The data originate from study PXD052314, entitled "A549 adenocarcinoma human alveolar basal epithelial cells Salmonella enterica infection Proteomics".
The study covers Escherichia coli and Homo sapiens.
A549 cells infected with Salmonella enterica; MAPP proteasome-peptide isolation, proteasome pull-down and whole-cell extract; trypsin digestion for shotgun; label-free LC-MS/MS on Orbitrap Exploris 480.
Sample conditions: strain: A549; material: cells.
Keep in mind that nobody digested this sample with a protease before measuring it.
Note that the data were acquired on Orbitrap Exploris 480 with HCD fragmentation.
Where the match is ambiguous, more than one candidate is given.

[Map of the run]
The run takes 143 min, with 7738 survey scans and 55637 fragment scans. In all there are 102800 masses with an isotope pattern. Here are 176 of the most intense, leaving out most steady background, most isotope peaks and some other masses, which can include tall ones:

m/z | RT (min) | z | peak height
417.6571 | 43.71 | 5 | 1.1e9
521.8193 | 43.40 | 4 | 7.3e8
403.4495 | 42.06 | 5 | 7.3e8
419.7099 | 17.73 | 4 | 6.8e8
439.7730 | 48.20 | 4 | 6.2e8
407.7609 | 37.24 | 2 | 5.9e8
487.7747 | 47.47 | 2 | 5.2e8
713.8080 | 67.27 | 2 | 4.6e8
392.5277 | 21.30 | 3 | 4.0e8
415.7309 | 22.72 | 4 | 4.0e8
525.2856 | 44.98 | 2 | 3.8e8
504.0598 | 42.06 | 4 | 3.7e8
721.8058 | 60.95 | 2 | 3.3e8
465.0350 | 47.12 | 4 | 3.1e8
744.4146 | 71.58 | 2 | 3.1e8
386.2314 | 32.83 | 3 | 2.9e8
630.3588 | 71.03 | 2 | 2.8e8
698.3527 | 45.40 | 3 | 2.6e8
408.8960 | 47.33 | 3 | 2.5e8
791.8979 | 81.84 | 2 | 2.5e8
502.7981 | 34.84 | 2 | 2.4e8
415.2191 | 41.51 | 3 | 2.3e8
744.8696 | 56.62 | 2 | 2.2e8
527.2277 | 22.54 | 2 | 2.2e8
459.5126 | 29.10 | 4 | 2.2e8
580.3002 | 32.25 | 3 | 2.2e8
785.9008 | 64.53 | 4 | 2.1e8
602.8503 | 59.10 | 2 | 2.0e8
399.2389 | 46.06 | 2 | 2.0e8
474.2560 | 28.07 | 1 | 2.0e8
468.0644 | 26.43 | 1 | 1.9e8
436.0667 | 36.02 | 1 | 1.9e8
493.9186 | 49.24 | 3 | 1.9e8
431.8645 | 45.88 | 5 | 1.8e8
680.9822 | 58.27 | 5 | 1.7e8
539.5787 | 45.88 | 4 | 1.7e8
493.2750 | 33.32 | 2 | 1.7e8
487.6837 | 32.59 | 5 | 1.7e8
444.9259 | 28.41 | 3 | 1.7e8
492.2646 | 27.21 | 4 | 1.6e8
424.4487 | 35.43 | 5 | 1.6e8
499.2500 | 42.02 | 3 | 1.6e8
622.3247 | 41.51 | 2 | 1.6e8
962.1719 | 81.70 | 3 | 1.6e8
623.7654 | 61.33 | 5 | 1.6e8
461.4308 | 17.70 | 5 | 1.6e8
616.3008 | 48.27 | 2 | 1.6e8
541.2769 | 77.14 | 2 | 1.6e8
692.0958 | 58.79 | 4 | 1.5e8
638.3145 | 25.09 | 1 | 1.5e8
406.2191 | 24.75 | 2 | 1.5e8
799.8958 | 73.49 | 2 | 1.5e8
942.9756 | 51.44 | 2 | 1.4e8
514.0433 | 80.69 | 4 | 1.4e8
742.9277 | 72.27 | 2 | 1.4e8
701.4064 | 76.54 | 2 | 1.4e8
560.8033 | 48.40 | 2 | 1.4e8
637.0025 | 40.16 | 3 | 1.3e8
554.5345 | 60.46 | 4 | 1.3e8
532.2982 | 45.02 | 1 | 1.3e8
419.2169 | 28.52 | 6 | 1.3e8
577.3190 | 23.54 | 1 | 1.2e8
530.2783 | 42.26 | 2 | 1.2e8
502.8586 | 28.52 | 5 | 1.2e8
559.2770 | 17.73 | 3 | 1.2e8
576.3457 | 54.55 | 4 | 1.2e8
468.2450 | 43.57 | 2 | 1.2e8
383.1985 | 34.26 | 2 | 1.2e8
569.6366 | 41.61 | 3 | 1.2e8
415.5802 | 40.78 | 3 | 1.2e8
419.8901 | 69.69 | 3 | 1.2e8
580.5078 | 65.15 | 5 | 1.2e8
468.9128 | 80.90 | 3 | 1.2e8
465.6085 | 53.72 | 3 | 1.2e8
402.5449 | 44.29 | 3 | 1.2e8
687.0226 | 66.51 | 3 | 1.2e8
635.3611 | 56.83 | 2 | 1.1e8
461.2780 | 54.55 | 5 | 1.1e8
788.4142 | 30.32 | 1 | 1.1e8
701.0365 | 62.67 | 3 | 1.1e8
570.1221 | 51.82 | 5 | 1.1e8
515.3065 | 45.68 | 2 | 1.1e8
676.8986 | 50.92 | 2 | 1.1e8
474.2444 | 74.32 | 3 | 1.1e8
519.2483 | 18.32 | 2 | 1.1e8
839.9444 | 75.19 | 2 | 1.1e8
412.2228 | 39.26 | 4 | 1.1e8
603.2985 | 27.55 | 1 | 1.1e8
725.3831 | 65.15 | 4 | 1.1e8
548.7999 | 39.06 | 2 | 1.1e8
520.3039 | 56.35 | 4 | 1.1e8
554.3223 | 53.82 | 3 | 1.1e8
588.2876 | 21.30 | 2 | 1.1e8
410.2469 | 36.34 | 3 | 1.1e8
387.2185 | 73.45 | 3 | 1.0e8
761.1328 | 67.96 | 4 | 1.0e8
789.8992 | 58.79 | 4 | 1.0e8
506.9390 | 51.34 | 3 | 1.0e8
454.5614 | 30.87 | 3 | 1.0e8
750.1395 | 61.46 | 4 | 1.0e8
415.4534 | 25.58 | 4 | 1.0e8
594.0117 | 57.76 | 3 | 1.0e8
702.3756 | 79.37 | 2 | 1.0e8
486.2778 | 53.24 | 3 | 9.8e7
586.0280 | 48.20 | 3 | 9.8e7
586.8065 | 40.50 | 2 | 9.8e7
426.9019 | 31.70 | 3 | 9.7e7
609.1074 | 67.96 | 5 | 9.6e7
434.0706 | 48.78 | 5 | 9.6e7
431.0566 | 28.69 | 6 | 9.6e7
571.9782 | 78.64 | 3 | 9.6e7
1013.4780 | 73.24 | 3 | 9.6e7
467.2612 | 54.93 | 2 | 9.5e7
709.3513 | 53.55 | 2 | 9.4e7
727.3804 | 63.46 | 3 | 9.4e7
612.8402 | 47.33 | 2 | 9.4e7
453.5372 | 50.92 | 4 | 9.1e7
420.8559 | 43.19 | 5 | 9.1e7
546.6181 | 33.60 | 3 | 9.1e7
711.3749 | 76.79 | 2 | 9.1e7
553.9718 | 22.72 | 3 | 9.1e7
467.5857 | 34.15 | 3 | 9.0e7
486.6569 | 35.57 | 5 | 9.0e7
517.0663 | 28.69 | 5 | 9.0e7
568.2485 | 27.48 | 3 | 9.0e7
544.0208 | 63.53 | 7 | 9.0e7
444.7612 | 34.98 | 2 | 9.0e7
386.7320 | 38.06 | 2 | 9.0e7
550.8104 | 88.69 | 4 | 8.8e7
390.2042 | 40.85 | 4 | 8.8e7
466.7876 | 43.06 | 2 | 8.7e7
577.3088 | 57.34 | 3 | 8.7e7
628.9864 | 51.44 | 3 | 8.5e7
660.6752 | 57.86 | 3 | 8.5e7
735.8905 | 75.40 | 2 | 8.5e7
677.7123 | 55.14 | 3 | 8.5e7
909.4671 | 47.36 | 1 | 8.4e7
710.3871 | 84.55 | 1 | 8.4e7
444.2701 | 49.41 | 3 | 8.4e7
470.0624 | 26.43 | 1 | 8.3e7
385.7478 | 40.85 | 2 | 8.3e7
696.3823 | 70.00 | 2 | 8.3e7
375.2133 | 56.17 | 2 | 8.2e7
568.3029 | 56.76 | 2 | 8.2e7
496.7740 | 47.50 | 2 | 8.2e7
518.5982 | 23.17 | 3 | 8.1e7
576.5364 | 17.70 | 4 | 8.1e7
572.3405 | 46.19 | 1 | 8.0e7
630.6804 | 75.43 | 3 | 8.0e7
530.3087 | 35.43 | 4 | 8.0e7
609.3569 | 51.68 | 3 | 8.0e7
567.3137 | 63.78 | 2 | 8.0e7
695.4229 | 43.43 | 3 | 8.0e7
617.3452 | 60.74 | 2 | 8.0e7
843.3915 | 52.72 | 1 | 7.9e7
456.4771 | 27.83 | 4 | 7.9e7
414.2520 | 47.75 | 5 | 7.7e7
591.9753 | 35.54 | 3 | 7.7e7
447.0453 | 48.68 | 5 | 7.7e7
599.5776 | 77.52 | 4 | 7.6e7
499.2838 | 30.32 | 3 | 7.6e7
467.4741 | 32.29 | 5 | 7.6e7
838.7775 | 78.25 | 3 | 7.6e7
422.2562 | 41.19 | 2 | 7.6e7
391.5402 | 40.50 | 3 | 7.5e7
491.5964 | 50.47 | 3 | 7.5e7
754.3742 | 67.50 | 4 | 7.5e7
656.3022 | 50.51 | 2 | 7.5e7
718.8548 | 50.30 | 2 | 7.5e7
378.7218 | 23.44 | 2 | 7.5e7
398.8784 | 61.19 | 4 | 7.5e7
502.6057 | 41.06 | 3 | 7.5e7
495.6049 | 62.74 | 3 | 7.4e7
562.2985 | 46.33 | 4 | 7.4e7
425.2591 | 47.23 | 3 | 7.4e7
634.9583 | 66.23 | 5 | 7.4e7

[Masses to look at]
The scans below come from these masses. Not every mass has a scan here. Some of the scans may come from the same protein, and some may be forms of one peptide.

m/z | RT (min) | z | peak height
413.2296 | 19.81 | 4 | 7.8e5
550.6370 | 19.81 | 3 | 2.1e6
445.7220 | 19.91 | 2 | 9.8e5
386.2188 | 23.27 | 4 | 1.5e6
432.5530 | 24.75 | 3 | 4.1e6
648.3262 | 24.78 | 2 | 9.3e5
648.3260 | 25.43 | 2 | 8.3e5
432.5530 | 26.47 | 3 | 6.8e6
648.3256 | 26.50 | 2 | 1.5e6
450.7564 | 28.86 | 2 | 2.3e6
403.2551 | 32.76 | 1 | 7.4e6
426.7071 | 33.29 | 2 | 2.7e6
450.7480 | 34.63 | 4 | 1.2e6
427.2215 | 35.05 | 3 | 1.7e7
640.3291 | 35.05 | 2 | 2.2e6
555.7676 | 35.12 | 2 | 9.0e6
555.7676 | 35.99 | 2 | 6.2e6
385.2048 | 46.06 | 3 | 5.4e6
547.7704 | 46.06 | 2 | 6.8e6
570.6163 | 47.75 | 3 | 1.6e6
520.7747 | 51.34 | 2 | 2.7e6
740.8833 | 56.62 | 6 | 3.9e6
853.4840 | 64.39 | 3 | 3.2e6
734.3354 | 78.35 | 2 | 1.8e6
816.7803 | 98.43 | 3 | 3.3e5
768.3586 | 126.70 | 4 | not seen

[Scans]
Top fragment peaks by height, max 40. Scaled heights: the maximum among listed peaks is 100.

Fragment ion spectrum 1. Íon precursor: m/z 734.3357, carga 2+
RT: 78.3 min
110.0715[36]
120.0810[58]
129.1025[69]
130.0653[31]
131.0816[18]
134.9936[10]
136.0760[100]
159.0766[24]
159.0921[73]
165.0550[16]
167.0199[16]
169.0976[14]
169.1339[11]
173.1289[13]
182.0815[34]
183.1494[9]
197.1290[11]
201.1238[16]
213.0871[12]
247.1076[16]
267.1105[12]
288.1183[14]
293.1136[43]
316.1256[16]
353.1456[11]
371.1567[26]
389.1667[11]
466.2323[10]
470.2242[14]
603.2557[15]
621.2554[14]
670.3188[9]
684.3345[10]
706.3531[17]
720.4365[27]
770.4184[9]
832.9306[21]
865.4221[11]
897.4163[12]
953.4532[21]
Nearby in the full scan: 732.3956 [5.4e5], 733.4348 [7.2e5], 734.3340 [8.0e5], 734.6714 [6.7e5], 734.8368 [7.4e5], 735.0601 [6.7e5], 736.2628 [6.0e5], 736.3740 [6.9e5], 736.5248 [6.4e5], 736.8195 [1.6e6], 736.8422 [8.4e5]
Peak identities: 131.0816 = a2, 136.0760 = imm Y, 159.0766 = b2, 159.0921 = imm W, 169.0976 = internal-PA, 173.1289 = internal-TV-CO, 182.0815 = y1, 201.1238 = internal-TV, 213.0871 = internal-DP, 288.1183 = b3, 293.1136 = y2-H2O, 371.1567 = b4-H2O, 389.1667 = b4, 470.2242 = b5-H2O, 603.2557 = b6, 684.3345 = internal-PASLWE, 953.4532 = b10-H2O
Proposed sequence: SAETVDPASLWEY (prob. 90%)
From: Fascin (FSCN1, Q16658)

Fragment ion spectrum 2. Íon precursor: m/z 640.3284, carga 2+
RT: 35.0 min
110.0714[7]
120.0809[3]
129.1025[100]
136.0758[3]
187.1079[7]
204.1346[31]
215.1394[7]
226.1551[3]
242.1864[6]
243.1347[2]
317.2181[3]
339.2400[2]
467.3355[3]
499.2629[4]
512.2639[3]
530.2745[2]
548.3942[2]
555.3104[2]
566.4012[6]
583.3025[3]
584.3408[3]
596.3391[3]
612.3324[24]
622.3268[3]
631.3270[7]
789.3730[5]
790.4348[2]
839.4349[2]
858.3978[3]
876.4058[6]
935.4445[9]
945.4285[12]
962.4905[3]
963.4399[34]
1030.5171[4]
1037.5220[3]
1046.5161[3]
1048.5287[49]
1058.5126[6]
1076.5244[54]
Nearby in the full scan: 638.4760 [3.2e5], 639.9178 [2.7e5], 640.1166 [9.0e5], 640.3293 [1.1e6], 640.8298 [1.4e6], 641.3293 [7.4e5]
Peak identities: 187.1079 = y2-NH3, 204.1346 = y2, 215.1394 = a2, 242.1864 = internal-LK, 243.1347 = b2, 317.2181 = y3, 512.2639 = b4-H2O, 530.2745 = b4, 583.3025 = b5-H2O, 622.3268 = y6, 631.3270 = precursor-H2O²⁺, 789.3730 = b7, 858.3978 = b8-H2O, 876.4058 = b8, 935.4445 = a9, 945.4285 = b9-H2O, 963.4399 = b9, 1037.5220 = y10, 1048.5287 = a10, 1058.5126 = b10-H2O, 1076.5244 = b10
Proposed sequence: EIMRAGMSSLKG (prob. 99%)
From: T-complex protein 1 subunit zeta (CCT6A, P40227)

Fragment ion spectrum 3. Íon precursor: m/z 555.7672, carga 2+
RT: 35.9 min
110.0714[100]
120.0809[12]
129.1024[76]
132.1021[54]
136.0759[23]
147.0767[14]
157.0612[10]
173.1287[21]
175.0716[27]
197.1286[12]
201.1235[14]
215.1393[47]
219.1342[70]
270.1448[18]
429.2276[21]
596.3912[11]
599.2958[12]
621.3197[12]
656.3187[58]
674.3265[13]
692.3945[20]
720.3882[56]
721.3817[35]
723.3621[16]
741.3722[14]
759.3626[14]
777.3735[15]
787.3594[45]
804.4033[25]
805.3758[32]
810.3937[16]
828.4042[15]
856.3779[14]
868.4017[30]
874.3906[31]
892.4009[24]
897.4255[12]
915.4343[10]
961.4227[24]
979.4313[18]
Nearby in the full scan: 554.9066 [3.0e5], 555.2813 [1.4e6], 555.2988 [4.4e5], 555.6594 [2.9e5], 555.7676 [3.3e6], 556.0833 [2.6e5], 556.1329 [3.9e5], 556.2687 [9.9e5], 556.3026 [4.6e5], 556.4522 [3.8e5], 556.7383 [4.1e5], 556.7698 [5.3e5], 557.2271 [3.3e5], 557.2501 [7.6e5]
Peak identities: 132.1021 = y1, 147.0767 = internal-SS-CO, 157.0612 = internal-SS-H2O, 175.0716 = internal-SS, 201.1235 = y2-H2O, 215.1393 = a2, 219.1342 = y2, 599.2958 = b5-H2O, 656.3187 = b6-H2O, 674.3265 = b6, 741.3722 = b7-CH4SO, 777.3735 = a7, 787.3594 = b7-H2O, 804.4033 = y8-CH4SO, 805.3758 = b7, 828.4042 = b8-CH4SO, 868.4017 = y8, 874.3906 = b8-H2O, 892.4009 = b8, 915.4343 = b9-CH4SO, 961.4227 = b9-H2O, 979.4313 = b9
Proposed sequence: EIM(ox)RAGMSSL (prob. 99%)
From: T-complex protein 1 subunit zeta (CCT6A, P40227) (or a close relative)

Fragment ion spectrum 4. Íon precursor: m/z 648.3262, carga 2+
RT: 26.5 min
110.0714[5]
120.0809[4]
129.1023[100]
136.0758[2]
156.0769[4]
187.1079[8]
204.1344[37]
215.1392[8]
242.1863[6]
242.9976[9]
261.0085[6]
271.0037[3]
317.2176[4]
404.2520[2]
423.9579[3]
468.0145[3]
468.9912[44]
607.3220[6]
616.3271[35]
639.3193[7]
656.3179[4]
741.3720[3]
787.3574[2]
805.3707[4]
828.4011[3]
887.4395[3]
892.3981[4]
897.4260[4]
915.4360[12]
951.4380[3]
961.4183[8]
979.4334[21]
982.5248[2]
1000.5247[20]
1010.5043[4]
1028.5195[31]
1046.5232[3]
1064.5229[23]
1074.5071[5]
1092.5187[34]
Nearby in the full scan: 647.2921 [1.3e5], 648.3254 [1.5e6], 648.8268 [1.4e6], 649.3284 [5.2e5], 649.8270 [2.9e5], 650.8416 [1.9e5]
Against scan 2, this peptide measures about 16.00 Da heavier. The peaks in common include scan 2's y2 and y3. Moved by the same mass: scan 2's b7 to 805.3707, b8 to 892.3981, b9 to 979.4334, b10 to 1092.5187.
Peak identities: 187.1079 = y2-NH3, 204.1344 = y2, 215.1392 = a2, 317.2176 = y3, 404.2520 = y4, 616.3271 = precursor-CH4SO²⁺, 639.3193 = precursor-H2O²⁺, 656.3179 = b6-H2O, 741.3720 = b7-CH4SO, 787.3574 = b7-H2O, 805.3707 = b7, 828.4011 = b8-CH4SO, 892.3981 = b8, 915.4360 = b9-CH4SO, 951.4380 = a9, 961.4183 = b9-H2O, 979.4334 = b9, 1028.5195 = b10-CH4SO, 1064.5229 = a10, 1074.5071 = b10-H2O, 1092.5187 = b10
Proposed sequence: EIM(ox)RAGMSSLKG (prob. 85%)
From: T-complex protein 1 subunit zeta (CCT6A, P40227)

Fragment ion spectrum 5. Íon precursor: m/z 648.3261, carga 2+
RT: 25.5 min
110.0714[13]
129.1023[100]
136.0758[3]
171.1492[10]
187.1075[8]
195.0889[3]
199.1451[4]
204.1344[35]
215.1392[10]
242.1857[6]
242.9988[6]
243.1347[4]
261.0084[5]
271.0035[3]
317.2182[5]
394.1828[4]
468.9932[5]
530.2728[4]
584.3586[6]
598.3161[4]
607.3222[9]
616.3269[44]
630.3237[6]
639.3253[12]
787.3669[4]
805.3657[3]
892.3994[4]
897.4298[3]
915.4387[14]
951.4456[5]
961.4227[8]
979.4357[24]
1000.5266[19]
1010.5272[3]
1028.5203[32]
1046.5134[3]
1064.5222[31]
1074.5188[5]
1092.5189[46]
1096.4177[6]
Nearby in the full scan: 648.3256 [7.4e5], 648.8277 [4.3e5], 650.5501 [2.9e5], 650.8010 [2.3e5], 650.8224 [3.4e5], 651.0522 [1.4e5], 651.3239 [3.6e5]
The same precursor as scan 4. A modification may sit on another residue here, which would move the fragments between the two sites. Shared peaks include that scan's b7, b8, b9, b10, y2 and y3.
Peak identities: 187.1075 = y2-NH3, 204.1344 = y2, 215.1392 = a2, 243.1347 = b2, 317.2182 = y3, 394.1828 = b7-H2O²⁺, 530.2728 = b4, 616.3269 = precursor-CH4SO²⁺, 639.3253 = precursor-H2O²⁺, 787.3669 = b7-H2O, 805.3657 = b7, 892.3994 = b8, 915.4387 = b9-CH4SO, 961.4227 = b9-H2O, 979.4357 = b9, 1028.5203 = b10-CH4SO, 1064.5222 = a10, 1074.5188 = b10-H2O, 1092.5189 = b10
Proposed sequence: EIMRAGM(ox)SSLKG (prob. 80%) or EIM(ox)RAGMSSLKG (prob. 15%)
Positional isomers that this scan does not fully resolve.
From: T-complex protein 1 subunit zeta (CCT6A, P40227)

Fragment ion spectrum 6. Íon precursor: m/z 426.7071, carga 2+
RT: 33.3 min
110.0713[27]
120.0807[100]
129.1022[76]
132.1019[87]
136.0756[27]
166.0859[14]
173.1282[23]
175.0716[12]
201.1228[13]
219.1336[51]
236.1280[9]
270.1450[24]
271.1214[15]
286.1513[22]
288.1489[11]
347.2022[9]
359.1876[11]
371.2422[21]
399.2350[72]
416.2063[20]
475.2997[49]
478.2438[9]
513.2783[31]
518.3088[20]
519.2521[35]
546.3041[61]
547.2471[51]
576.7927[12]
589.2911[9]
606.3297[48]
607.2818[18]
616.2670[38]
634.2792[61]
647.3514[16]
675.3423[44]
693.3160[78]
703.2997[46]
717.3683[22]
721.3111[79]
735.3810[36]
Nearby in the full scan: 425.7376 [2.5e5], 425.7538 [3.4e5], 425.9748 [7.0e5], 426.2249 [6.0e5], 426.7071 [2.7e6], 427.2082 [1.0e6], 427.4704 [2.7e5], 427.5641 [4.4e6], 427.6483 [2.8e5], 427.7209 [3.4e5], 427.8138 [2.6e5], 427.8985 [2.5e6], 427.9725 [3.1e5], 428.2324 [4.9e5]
Compared with scan 3, this peptide measures about 258.12 Da lighter. Recurring here: that scan's y1 and y2. Shifted by that mass: scan 3's b6 to 416.2063 (b4 here), b7 to 547.2471 (b5 here), b8 to 634.2792 (b6 here), b9 to 721.3111 (b7 here).
Peak identities: 132.1019 = y1, 201.1228 = y2-H2O, 219.1336 = y2, 271.1214 = b2-NH3, 288.1489 = b2, 359.1876 = b3, 416.2063 = b4, 519.2521 = a5, 547.2471 = b5, 616.2670 = b6-H2O, 634.2792 = b6, 693.3160 = a7, 703.2997 = b7-H2O, 721.3111 = b7
Proposed sequence: MRAGMSSL (prob. 95%)
From: T-complex protein 1 subunit zeta (CCT6A, P40227) (or a close relative)
Likely also present: RELFEMARTK (3+, m/z 427.56): 286.1513 = b2, 399.2350 = b3, 475.2997 = y4, 546.3041 = b4, 675.3423 = b5, 735.3810 = y6

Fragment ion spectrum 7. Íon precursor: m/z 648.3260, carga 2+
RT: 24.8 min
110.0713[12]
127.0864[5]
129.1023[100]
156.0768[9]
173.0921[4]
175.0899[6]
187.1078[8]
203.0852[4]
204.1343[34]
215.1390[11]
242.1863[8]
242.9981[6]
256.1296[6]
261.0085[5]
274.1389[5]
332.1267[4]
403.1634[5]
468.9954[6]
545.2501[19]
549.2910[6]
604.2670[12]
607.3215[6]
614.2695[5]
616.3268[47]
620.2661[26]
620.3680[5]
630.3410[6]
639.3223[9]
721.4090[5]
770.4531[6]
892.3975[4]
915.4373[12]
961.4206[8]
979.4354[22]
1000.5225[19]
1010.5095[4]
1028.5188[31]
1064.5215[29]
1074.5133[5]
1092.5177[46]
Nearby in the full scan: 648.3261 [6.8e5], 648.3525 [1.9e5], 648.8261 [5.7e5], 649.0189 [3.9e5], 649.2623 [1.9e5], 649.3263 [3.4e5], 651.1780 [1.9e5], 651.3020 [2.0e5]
Peak identities: 187.1078 = y2-NH3, 204.1343 = y2, 215.1390 = a2, 616.3268 = precursor-CH4SO²⁺, 639.3223 = precursor-H2O²⁺, 892.3975 = b8, 915.4373 = b9-CH4SO, 961.4206 = b9-H2O, 979.4354 = b9, 1028.5188 = b10-CH4SO, 1064.5215 = a10, 1074.5133 = b10-H2O, 1092.5177 = b10
Proposed sequence: EIMRAGM(ox)SSLKG (prob. 45%) or EIM(ox)RAGMSSLKG (prob. 45%)
Positional isomers that this scan does not fully resolve.
From: T-complex protein 1 subunit zeta (CCT6A, P40227)

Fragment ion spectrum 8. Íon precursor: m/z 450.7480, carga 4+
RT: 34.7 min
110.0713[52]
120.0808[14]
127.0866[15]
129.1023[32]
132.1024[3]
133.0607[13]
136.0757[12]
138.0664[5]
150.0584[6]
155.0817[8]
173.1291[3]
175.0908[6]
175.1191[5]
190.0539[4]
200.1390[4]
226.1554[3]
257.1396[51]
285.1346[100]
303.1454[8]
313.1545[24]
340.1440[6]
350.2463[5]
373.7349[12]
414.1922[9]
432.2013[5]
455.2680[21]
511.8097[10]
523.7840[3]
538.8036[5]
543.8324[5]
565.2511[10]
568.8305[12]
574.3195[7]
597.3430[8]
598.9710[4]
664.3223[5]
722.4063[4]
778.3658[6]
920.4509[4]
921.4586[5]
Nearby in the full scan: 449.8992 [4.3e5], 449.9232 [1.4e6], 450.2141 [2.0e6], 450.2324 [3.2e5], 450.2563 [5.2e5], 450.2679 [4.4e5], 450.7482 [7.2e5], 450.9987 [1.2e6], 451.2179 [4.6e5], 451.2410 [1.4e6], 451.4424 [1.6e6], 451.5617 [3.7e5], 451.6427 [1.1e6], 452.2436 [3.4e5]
Peak identities: 110.0713 = imm H, 136.0757 = imm Y, 175.0908 = a2, 175.1191 = y1, 340.1440 = b3, 373.7349 = y6²⁺, 455.2680 = y7²⁺, 511.8097 = y8²⁺, 565.2511 = b5, 568.8305 = y9²⁺, 664.3223 = b6, 722.4063 = y12-NH3²⁺, 778.3658 = b7
Proposed sequence: AMHPQVNIYSVTRKR (prob. 99%)
From: Fascin (FSCN1, Q16658)

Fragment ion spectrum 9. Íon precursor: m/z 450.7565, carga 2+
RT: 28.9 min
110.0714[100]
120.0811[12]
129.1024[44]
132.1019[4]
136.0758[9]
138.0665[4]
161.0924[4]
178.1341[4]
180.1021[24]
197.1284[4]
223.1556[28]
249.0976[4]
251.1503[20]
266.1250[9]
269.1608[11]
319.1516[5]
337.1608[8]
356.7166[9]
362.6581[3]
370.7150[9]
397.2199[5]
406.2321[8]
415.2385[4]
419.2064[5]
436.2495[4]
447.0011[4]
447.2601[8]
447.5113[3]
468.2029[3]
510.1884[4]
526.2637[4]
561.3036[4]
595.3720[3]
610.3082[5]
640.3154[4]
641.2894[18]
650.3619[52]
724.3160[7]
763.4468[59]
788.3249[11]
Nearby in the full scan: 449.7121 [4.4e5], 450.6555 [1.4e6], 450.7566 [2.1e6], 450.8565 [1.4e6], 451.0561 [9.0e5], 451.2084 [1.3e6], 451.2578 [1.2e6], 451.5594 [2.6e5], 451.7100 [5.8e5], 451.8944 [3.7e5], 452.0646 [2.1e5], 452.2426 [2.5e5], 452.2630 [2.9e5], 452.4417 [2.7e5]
Peak identities: 110.0714 = imm H, 136.0758 = imm Y, 161.0924 = y2, 223.1556 = a2, 251.1503 = b2, 370.7150 = b6²⁺, 406.2321 = b7²⁺, 610.3082 = b5-NH3, 650.3619 = y6, 763.4468 = y7
Proposed sequence: HLGRYLAA (prob. 99%)
From: Fascin (FSCN1, Q16658)

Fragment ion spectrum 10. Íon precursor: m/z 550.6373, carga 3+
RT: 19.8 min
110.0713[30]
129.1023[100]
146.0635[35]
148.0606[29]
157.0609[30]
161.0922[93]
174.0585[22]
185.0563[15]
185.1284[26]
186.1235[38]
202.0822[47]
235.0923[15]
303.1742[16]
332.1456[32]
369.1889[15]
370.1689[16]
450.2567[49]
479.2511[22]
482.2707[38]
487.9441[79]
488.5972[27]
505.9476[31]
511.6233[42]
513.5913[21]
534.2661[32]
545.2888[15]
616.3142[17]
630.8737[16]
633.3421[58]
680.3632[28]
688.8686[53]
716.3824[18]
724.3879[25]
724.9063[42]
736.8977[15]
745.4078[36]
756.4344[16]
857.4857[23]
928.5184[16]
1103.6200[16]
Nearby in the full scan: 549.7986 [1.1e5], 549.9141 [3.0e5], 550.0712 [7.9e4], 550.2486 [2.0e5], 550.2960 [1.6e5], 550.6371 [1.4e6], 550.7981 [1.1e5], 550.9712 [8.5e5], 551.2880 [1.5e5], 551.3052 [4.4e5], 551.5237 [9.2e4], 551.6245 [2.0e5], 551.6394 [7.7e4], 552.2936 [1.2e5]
Peak identities: 161.0922 = y2, 185.0563 = b2-NH3, 185.1284 = internal-LA, 186.1235 = internal-GK, 202.0822 = b2, 369.1889 = b4-H2O, 370.1689 = b4-NH3, 450.2567 = y9-NH3²⁺, 534.2661 = b5, 616.3142 = b6-NH3, 633.3421 = b6, 688.8686 = b13²⁺, 724.9063 = y14²⁺, 736.8977 = b14-NH3²⁺, 745.4078 = b14²⁺
Proposed sequence: SNGKFVTSKKNGQLAA (prob. 90%)
From: Fascin (FSCN1, Q16658)

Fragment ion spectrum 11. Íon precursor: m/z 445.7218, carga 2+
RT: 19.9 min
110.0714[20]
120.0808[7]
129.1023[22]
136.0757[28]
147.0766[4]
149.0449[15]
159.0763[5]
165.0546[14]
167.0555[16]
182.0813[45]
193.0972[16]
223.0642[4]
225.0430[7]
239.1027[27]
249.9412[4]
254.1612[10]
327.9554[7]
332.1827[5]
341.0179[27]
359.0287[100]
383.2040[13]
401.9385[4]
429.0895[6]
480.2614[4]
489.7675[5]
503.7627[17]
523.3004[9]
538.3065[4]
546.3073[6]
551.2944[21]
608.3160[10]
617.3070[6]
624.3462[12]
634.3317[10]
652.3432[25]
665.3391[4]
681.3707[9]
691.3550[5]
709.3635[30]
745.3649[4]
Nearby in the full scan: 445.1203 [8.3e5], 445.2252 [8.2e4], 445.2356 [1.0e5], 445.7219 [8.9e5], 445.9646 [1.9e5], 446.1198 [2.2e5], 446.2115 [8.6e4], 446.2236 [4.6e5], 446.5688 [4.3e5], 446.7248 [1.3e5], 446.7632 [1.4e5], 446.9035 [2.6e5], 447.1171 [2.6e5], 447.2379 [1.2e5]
Peak identities: 136.0757 = imm Y, 182.0813 = y1, 239.1027 = y2, 254.1612 = b2, 383.2040 = b3, 480.2614 = b4, 523.3004 = a5, 551.2944 = b5, 624.3462 = a6, 634.3317 = b6-H2O, 652.3432 = b6, 681.3707 = a7, 691.3550 = b7-H2O, 709.3635 = b7
Proposed sequence: RPEPATGY (prob. 99%)
From: Fascin (FSCN1, Q16658)

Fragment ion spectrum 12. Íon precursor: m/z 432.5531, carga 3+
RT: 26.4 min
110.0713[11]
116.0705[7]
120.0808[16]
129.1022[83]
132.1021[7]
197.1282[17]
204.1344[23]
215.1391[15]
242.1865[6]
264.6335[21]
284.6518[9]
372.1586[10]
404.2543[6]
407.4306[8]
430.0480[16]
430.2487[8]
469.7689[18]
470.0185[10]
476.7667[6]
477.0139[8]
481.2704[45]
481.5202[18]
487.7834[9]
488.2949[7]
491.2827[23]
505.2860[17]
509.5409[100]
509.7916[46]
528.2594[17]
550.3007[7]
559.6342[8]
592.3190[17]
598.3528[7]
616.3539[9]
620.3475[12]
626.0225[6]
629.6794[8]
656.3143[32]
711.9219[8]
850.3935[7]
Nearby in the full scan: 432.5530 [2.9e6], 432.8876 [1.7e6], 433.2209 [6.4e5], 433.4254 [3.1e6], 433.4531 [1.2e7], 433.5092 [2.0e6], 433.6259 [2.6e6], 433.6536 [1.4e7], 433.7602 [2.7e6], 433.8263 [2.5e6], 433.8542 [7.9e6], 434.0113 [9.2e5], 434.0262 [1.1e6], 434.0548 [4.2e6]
Peak identities: 204.1344 = y2, 215.1391 = a2, 264.6335 = b4-H2O²⁺, 372.1586 = b3-H2O, 404.2543 = y4, 491.2827 = y5, 528.2594 = b4-H2O, 656.3143 = b6-H2O
Proposed sequence: EIM(ox)RAGMSSLKG (prob. 90%)
From: T-complex protein 1 subunit zeta (CCT6A, P40227)

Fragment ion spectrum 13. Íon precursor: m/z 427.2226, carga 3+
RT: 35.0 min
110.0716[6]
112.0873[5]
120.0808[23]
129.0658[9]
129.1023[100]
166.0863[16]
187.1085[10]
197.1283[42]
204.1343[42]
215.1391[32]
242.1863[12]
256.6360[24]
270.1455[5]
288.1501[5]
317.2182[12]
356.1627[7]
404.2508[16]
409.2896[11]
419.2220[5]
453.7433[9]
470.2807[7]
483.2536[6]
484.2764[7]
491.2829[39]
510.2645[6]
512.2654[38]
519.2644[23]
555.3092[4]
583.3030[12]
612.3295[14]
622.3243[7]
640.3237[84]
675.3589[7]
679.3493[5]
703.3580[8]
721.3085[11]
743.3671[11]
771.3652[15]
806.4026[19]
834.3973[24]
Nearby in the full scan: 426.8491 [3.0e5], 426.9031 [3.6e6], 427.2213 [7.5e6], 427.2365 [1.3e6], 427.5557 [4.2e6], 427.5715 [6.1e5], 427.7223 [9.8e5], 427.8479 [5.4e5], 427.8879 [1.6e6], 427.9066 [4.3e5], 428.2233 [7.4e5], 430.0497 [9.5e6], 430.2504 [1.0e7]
The same neutral mass as scan 2, at another charge and at about the same time. Shared peaks include scan 2's y2, y3 and y6.
Peak identities: 112.0873 = imm R-NH3, 129.0658 = internal-AG, 187.1085 = y2-NH3, 204.1343 = y2, 215.1391 = a2, 242.1863 = internal-LK, 256.6360 = b4-H2O²⁺, 288.1501 = internal-MR, 317.2182 = y3, 356.1627 = b3-H2O, 404.2508 = y4, 453.7433 = y9²⁺, 491.2829 = y5, 510.2645 = y10-H2O²⁺, 512.2654 = b4-H2O, 519.2644 = y10²⁺, 583.3030 = b5-H2O, 622.3243 = y6, 640.3237 = b6-H2O, 679.3493 = y7, 771.3652 = b7-H2O
Proposed sequence: EIMRAGMSSLKG (prob. 99%)
From: T-complex protein 1 subunit zeta (CCT6A, P40227)

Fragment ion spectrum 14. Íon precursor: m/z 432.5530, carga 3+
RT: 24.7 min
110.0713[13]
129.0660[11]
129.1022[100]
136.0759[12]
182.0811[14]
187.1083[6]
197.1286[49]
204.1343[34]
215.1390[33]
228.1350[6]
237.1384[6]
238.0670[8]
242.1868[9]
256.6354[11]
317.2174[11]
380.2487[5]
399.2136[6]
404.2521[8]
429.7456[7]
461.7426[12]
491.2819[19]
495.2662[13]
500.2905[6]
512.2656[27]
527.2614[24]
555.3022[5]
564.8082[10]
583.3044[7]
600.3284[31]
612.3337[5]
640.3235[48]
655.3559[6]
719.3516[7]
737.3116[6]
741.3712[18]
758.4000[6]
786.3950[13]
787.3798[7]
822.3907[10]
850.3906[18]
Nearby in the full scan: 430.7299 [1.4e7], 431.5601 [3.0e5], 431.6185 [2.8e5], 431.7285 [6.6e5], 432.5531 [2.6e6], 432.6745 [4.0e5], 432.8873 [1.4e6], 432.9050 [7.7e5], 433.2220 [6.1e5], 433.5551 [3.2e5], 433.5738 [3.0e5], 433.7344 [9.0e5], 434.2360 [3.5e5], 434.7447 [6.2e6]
The same precursor as scan 12, but 2 min earlier. A modification may sit on another residue here, which would move the fragments between the two sites. Recurring here: scan 12's y2, y4 and y5.
Peak identities: 187.1083 = y2-NH3, 204.1343 = y2, 215.1390 = a2, 237.1384 = y5-H2O²⁺, 256.6354 = b4-H2O²⁺, 317.2174 = y3, 404.2521 = y4, 429.7456 = y9-CH4SO²⁺, 461.7426 = y9²⁺, 491.2819 = y5, 495.2662 = y10-CH4SO²⁺, 512.2656 = b4-H2O, 527.2614 = y10²⁺, 583.3044 = b5-H2O, 640.3235 = b6-H2O, 741.3712 = b7-CH4SO
Proposed sequence: EIMRAGM(ox)SSLKG (prob. 99%)
From: T-complex protein 1 subunit zeta (CCT6A, P40227)

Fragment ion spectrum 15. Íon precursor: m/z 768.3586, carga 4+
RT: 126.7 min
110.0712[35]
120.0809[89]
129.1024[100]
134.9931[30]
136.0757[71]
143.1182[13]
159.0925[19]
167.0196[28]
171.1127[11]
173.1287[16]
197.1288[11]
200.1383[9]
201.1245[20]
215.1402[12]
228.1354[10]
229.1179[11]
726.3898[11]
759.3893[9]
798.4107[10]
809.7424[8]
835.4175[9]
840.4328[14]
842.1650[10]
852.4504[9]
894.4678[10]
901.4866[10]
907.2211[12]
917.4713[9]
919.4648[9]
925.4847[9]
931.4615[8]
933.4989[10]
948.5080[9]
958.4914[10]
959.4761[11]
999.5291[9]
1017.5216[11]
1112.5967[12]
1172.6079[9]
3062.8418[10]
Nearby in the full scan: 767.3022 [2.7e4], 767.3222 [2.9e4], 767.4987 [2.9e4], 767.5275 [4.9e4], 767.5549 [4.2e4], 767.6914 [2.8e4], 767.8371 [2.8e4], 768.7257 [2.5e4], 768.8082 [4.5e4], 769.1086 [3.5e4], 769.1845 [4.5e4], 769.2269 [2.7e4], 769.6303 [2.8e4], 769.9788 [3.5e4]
Peak identities: -
Proposed sequence: unknown

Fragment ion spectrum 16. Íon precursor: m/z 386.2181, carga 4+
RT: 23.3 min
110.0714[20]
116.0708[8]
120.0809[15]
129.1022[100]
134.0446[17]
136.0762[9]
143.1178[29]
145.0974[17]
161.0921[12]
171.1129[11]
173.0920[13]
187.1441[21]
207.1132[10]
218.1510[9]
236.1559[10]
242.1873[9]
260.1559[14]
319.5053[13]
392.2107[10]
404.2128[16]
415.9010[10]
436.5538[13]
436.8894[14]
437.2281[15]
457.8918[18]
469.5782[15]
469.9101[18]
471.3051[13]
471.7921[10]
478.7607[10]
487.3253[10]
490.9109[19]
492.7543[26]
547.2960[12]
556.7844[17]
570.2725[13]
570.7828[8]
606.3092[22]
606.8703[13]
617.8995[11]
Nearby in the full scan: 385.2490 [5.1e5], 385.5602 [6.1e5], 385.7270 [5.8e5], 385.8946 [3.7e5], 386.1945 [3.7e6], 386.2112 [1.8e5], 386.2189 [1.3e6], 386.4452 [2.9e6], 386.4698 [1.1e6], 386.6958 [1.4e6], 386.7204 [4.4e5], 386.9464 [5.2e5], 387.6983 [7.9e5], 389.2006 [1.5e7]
Peak identities: 110.0714 = imm H, 136.0762 = imm Y, 218.1510 = y2, 487.3253 = y5, 492.7543 = b9²⁺, 547.2960 = b5, 556.7844 = b11²⁺, 606.3092 = b12²⁺
Proposed sequence: GGRYLKGDHAGVLKA (prob. 90%)
From: Fascin (FSCN1, Q16658)

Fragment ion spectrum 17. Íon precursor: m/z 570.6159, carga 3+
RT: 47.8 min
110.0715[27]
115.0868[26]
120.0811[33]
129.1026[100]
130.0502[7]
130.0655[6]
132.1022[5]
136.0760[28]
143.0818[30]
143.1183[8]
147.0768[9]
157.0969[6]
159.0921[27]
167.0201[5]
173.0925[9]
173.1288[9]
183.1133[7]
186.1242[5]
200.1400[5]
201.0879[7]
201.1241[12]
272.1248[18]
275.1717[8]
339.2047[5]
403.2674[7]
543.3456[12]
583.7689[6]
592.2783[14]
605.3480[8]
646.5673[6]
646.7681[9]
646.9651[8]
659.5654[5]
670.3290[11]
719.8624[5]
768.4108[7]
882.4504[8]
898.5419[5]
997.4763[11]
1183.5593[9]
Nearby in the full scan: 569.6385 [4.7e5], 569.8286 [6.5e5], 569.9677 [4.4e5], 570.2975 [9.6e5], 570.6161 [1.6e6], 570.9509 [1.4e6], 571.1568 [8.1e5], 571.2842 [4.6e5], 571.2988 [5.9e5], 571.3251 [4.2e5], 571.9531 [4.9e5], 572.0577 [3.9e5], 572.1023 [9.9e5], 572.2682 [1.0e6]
Peak identities: 115.0868 = a2, 129.1026 = internal-VG-CO, 130.0502 = y1-NH3, 136.0760 = imm Y, 143.0818 = b2, 147.0768 = y1, 157.0969 = internal-VG, 159.0921 = imm W, 173.0925 = internal-AE-CO, 201.0879 = internal-AE, 272.1248 = b3, 275.1717 = y2, 403.2674 = y3, 583.7689 = y9-NH3²⁺, 592.2783 = y9²⁺, 605.3480 = y5, 670.3290 = y11²⁺, 719.8624 = y12²⁺, 768.4108 = y6, 882.4504 = y7, 997.4763 = y8, 1183.5593 = y9
Proposed sequence: AAEVGVWDNYCVKKQ (prob. 99%)
From: T-complex protein 1 subunit zeta (CCT6A, P40227)

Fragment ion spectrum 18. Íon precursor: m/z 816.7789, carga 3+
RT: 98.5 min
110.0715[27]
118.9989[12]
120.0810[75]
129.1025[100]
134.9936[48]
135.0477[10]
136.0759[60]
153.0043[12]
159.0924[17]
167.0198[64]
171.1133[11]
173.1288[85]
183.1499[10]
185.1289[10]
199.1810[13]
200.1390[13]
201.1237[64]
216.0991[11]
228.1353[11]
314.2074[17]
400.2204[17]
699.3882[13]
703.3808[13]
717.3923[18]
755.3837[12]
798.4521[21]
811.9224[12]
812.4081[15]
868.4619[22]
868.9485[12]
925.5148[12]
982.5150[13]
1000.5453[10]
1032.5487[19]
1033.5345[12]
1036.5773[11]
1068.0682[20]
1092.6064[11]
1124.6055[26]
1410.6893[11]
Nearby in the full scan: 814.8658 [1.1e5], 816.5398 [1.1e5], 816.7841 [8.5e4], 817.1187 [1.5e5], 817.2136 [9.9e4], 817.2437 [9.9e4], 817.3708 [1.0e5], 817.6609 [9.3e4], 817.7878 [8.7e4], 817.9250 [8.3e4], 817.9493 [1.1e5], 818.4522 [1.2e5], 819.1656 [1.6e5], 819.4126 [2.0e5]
Peak identities: 173.1288 = a2, 201.1237 = b2, 314.2074 = b3, 400.2204 = internal-IATN, 755.3837 = y14²⁺, 811.9224 = y15²⁺, 868.4619 = y16²⁺, 1000.5453 = y19-CH4SO²⁺, 1032.5487 = y19²⁺, 1068.0682 = y20²⁺, 1092.6064 = y21-CH4SO²⁺, 1124.6055 = y21²⁺, 1410.6893 = y13
Proposed sequence: TVIATNILLVDEIM(ox)RAGMSSLKG (prob. 45%) or TVIATNILLVDEIMRAGM(ox)SSLKG (prob. 45%)
Positional isomers that this scan does not fully resolve.
From: T-complex protein 1 subunit zeta (CCT6A, P40227)

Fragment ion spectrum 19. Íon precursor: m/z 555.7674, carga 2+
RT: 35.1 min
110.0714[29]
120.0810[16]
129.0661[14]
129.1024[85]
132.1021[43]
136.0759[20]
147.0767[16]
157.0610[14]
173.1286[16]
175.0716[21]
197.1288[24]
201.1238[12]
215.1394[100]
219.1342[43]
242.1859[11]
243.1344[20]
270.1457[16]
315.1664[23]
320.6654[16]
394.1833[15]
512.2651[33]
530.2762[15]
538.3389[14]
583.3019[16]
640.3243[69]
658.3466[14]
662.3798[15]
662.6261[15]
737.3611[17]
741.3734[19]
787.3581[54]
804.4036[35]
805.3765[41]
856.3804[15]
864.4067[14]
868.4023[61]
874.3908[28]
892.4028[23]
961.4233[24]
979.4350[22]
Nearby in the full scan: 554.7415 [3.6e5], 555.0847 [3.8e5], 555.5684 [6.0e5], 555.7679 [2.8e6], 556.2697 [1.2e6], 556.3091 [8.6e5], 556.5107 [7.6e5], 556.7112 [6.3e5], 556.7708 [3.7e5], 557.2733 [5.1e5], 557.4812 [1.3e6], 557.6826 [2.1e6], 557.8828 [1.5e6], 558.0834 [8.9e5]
The same precursor as scan 3. A modification may sit on another residue here, which would move the fragments between the two sites. Recurring here: scan 3's b7, b8, b9, y1, y2 and y8.
Peak identities: 129.0661 = internal-AG, 132.1021 = y1, 147.0767 = internal-SS-CO, 157.0610 = internal-SS-H2O, 175.0716 = internal-SS, 201.1238 = y2-H2O, 215.1394 = a2, 219.1342 = y2, 243.1344 = b2, 320.6654 = b6-H2O²⁺, 394.1833 = b7-H2O²⁺, 512.2651 = b4-H2O, 530.2762 = b4, 583.3019 = b5-H2O, 640.3243 = b6-H2O, 737.3611 = y7, 741.3734 = b7-CH4SO, 787.3581 = b7-H2O, 804.4036 = y8-CH4SO, 805.3765 = b7, 864.4067 = a8, 868.4023 = y8, 874.3908 = b8-H2O, 892.4028 = b8, 961.4233 = b9-H2O, 979.4350 = b9
Proposed sequence: EIMRAGM(ox)SSL (prob. 99%)
From: T-complex protein 1 subunit zeta (CCT6A, P40227) (or a close relative)

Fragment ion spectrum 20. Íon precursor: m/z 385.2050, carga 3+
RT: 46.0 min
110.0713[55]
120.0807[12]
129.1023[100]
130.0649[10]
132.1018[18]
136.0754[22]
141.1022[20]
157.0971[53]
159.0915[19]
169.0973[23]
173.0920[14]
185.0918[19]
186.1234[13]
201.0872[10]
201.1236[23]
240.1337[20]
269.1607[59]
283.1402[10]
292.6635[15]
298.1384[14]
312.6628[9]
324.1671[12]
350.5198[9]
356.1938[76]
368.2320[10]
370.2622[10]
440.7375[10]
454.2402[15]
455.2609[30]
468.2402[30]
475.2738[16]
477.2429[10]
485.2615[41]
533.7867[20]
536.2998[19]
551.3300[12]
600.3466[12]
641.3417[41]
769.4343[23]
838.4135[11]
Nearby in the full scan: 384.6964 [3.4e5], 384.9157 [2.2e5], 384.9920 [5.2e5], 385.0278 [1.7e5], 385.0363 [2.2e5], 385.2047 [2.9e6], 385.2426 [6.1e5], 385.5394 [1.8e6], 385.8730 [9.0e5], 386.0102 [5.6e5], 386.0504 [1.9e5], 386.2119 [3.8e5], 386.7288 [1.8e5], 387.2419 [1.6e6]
Peak identities: 110.0713 = imm H, 132.1018 = y1, 141.1022 = internal-PA-CO, 157.0971 = a2, 159.0915 = imm W, 169.0973 = internal-PA, 173.0920 = internal-AE-CO, 185.0918 = b2, 201.0872 = internal-AE, 269.1607 = y2, 298.1384 = internal-PAE, 324.1671 = internal-SVH, 356.1938 = y9³⁺, 368.2320 = y3, 440.7375 = y7-H2O²⁺, 455.2609 = y4, 485.2615 = y8²⁺, 533.7867 = y9²⁺, 641.3417 = y5, 769.4343 = y6
Proposed sequence: SPAEKWSVHI (prob. 99%)
From: Fascin (FSCN1, Q16658)

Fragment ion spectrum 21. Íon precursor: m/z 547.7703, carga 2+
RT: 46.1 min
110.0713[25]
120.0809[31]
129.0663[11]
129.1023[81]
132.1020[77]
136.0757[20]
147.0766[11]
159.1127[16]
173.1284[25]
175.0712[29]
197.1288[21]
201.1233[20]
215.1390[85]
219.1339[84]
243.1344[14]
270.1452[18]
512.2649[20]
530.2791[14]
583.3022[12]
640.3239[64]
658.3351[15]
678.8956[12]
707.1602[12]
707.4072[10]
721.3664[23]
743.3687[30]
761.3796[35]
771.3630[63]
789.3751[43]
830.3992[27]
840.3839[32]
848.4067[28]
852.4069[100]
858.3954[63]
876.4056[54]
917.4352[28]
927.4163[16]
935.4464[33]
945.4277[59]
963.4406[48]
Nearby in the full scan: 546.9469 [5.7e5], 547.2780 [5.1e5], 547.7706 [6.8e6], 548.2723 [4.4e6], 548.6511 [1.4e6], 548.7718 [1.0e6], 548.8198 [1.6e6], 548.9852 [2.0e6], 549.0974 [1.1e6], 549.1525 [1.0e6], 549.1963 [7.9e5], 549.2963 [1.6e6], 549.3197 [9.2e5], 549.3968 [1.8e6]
Compared with scan 3, the neutral mass is about 15.99 Da lighter. Recurring here: scan 3's y1 and y2. Shifted by that mass: scan 3's b6 to 658.3351, b7 to 789.3751, b8 to 876.4056, b9 to 963.4406, y8 to 852.4069.
Peak identities: 129.0663 = internal-AG, 132.1020 = y1, 147.0766 = internal-SS-CO, 175.0712 = internal-SS, 201.1233 = y2-H2O, 215.1390 = a2, 219.1339 = y2, 243.1344 = b2, 512.2649 = b4-H2O, 530.2791 = b4, 583.3022 = b5-H2O, 640.3239 = b6-H2O, 658.3351 = b6, 721.3664 = y7, 761.3796 = a7, 771.3630 = b7-H2O, 789.3751 = b7, 848.4067 = a8, 852.4069 = y8, 858.3954 = b8-H2O, 876.4056 = b8, 935.4464 = a9, 945.4277 = b9-H2O, 963.4406 = b9
Proposed sequence: EIMRAGMSSL (prob. 99%)
From: T-complex protein 1 subunit zeta (CCT6A, P40227) (or a close relative)

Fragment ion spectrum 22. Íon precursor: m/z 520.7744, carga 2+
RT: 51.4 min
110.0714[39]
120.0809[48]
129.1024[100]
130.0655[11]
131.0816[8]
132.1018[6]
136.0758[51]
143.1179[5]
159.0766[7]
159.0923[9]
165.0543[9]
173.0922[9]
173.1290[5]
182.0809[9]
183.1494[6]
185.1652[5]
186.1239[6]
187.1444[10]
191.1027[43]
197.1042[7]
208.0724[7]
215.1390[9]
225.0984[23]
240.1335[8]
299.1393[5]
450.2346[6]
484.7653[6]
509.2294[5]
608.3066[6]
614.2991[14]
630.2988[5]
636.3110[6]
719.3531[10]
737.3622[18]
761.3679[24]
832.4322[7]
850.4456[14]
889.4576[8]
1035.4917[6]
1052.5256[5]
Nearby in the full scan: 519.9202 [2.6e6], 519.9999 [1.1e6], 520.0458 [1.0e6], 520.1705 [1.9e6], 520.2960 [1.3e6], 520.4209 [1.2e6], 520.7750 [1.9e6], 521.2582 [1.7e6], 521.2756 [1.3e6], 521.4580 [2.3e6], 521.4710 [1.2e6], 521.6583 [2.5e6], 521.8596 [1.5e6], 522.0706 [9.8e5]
Peak identities: 131.0816 = a2, 136.0758 = imm Y, 159.0766 = b2, 159.0923 = imm W, 173.0922 = y2-H2O, 191.1027 = y2, 450.2346 = b4, 636.3110 = b5, 719.3531 = b6-H2O, 737.3622 = b6, 832.4322 = b7-H2O, 850.4456 = b7
Proposed sequence: TGKYWTLTA (prob. 95%)
From: Fascin (FSCN1, Q16658)

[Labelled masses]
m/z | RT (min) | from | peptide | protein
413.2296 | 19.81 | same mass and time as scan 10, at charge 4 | SNGKFVTSKKNGQLAA | FSCN1
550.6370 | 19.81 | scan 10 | SNGKFVTSKKNGQLAA | FSCN1
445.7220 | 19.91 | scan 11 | RPEPATGY | FSCN1
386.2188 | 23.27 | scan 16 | GGRYLKGDHAGVLKA | FSCN1
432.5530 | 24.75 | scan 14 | EIMRAGM(ox)SSLKG | CCT6A
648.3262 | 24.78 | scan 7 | EIMRAGM(ox)SSLKG (site uncertain) | CCT6A
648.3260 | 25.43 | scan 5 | EIMRAGM(ox)SSLKG (site uncertain) | CCT6A
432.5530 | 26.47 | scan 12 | EIM(ox)RAGMSSLKG | CCT6A
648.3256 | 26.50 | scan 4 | EIM(ox)RAGMSSLKG | CCT6A
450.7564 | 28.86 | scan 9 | HLGRYLAA | FSCN1
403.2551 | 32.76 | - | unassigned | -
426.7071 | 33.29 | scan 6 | MRAGMSSL | CCT6A (or a close relative)
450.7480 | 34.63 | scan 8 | AMHPQVNIYSVTRKR | FSCN1
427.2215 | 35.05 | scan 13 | EIMRAGMSSLKG | CCT6A
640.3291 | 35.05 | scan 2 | EIMRAGMSSLKG | CCT6A
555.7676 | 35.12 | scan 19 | EIMRAGM(ox)SSL | CCT6A (or a close relative)
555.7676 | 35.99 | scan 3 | EIM(ox)RAGMSSL | CCT6A (or a close relative)
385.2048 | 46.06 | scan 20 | SPAEKWSVHI | FSCN1
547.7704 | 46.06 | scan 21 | EIMRAGMSSL | CCT6A (or a close relative)
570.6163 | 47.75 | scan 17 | AAEVGVWDNYCVKKQ | CCT6A
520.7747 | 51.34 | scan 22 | TGKYWTLTA | FSCN1
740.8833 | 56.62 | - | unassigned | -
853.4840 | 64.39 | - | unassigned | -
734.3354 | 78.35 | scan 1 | SAETVDPASLWEY | FSCN1
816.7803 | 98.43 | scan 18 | TVIATNILLVDEIM(ox)RAGMSSLKG (site uncertain) | CCT6A
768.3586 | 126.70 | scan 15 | unassigned | -

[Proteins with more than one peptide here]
- Scans 1, 8, 9, 10, 11, 16, 20 and 22: 8 peptides of Fascin (FSCN1, Q16658). These scans cover residues 65-72, 127-151, 205-212, 311-319, 350-365 and 466-493 of its 493 residues.
- Scans 2, 3, 4, 5, 6, 7, 12, 13, 14, 17, 18, 19 and 21: 5 peptides of T-complex protein 1 subunit zeta (CCT6A, P40227). These scans cover residues 489-503 and 509-531 of its 531 residues. 2 of the peptides could also come from a close relative.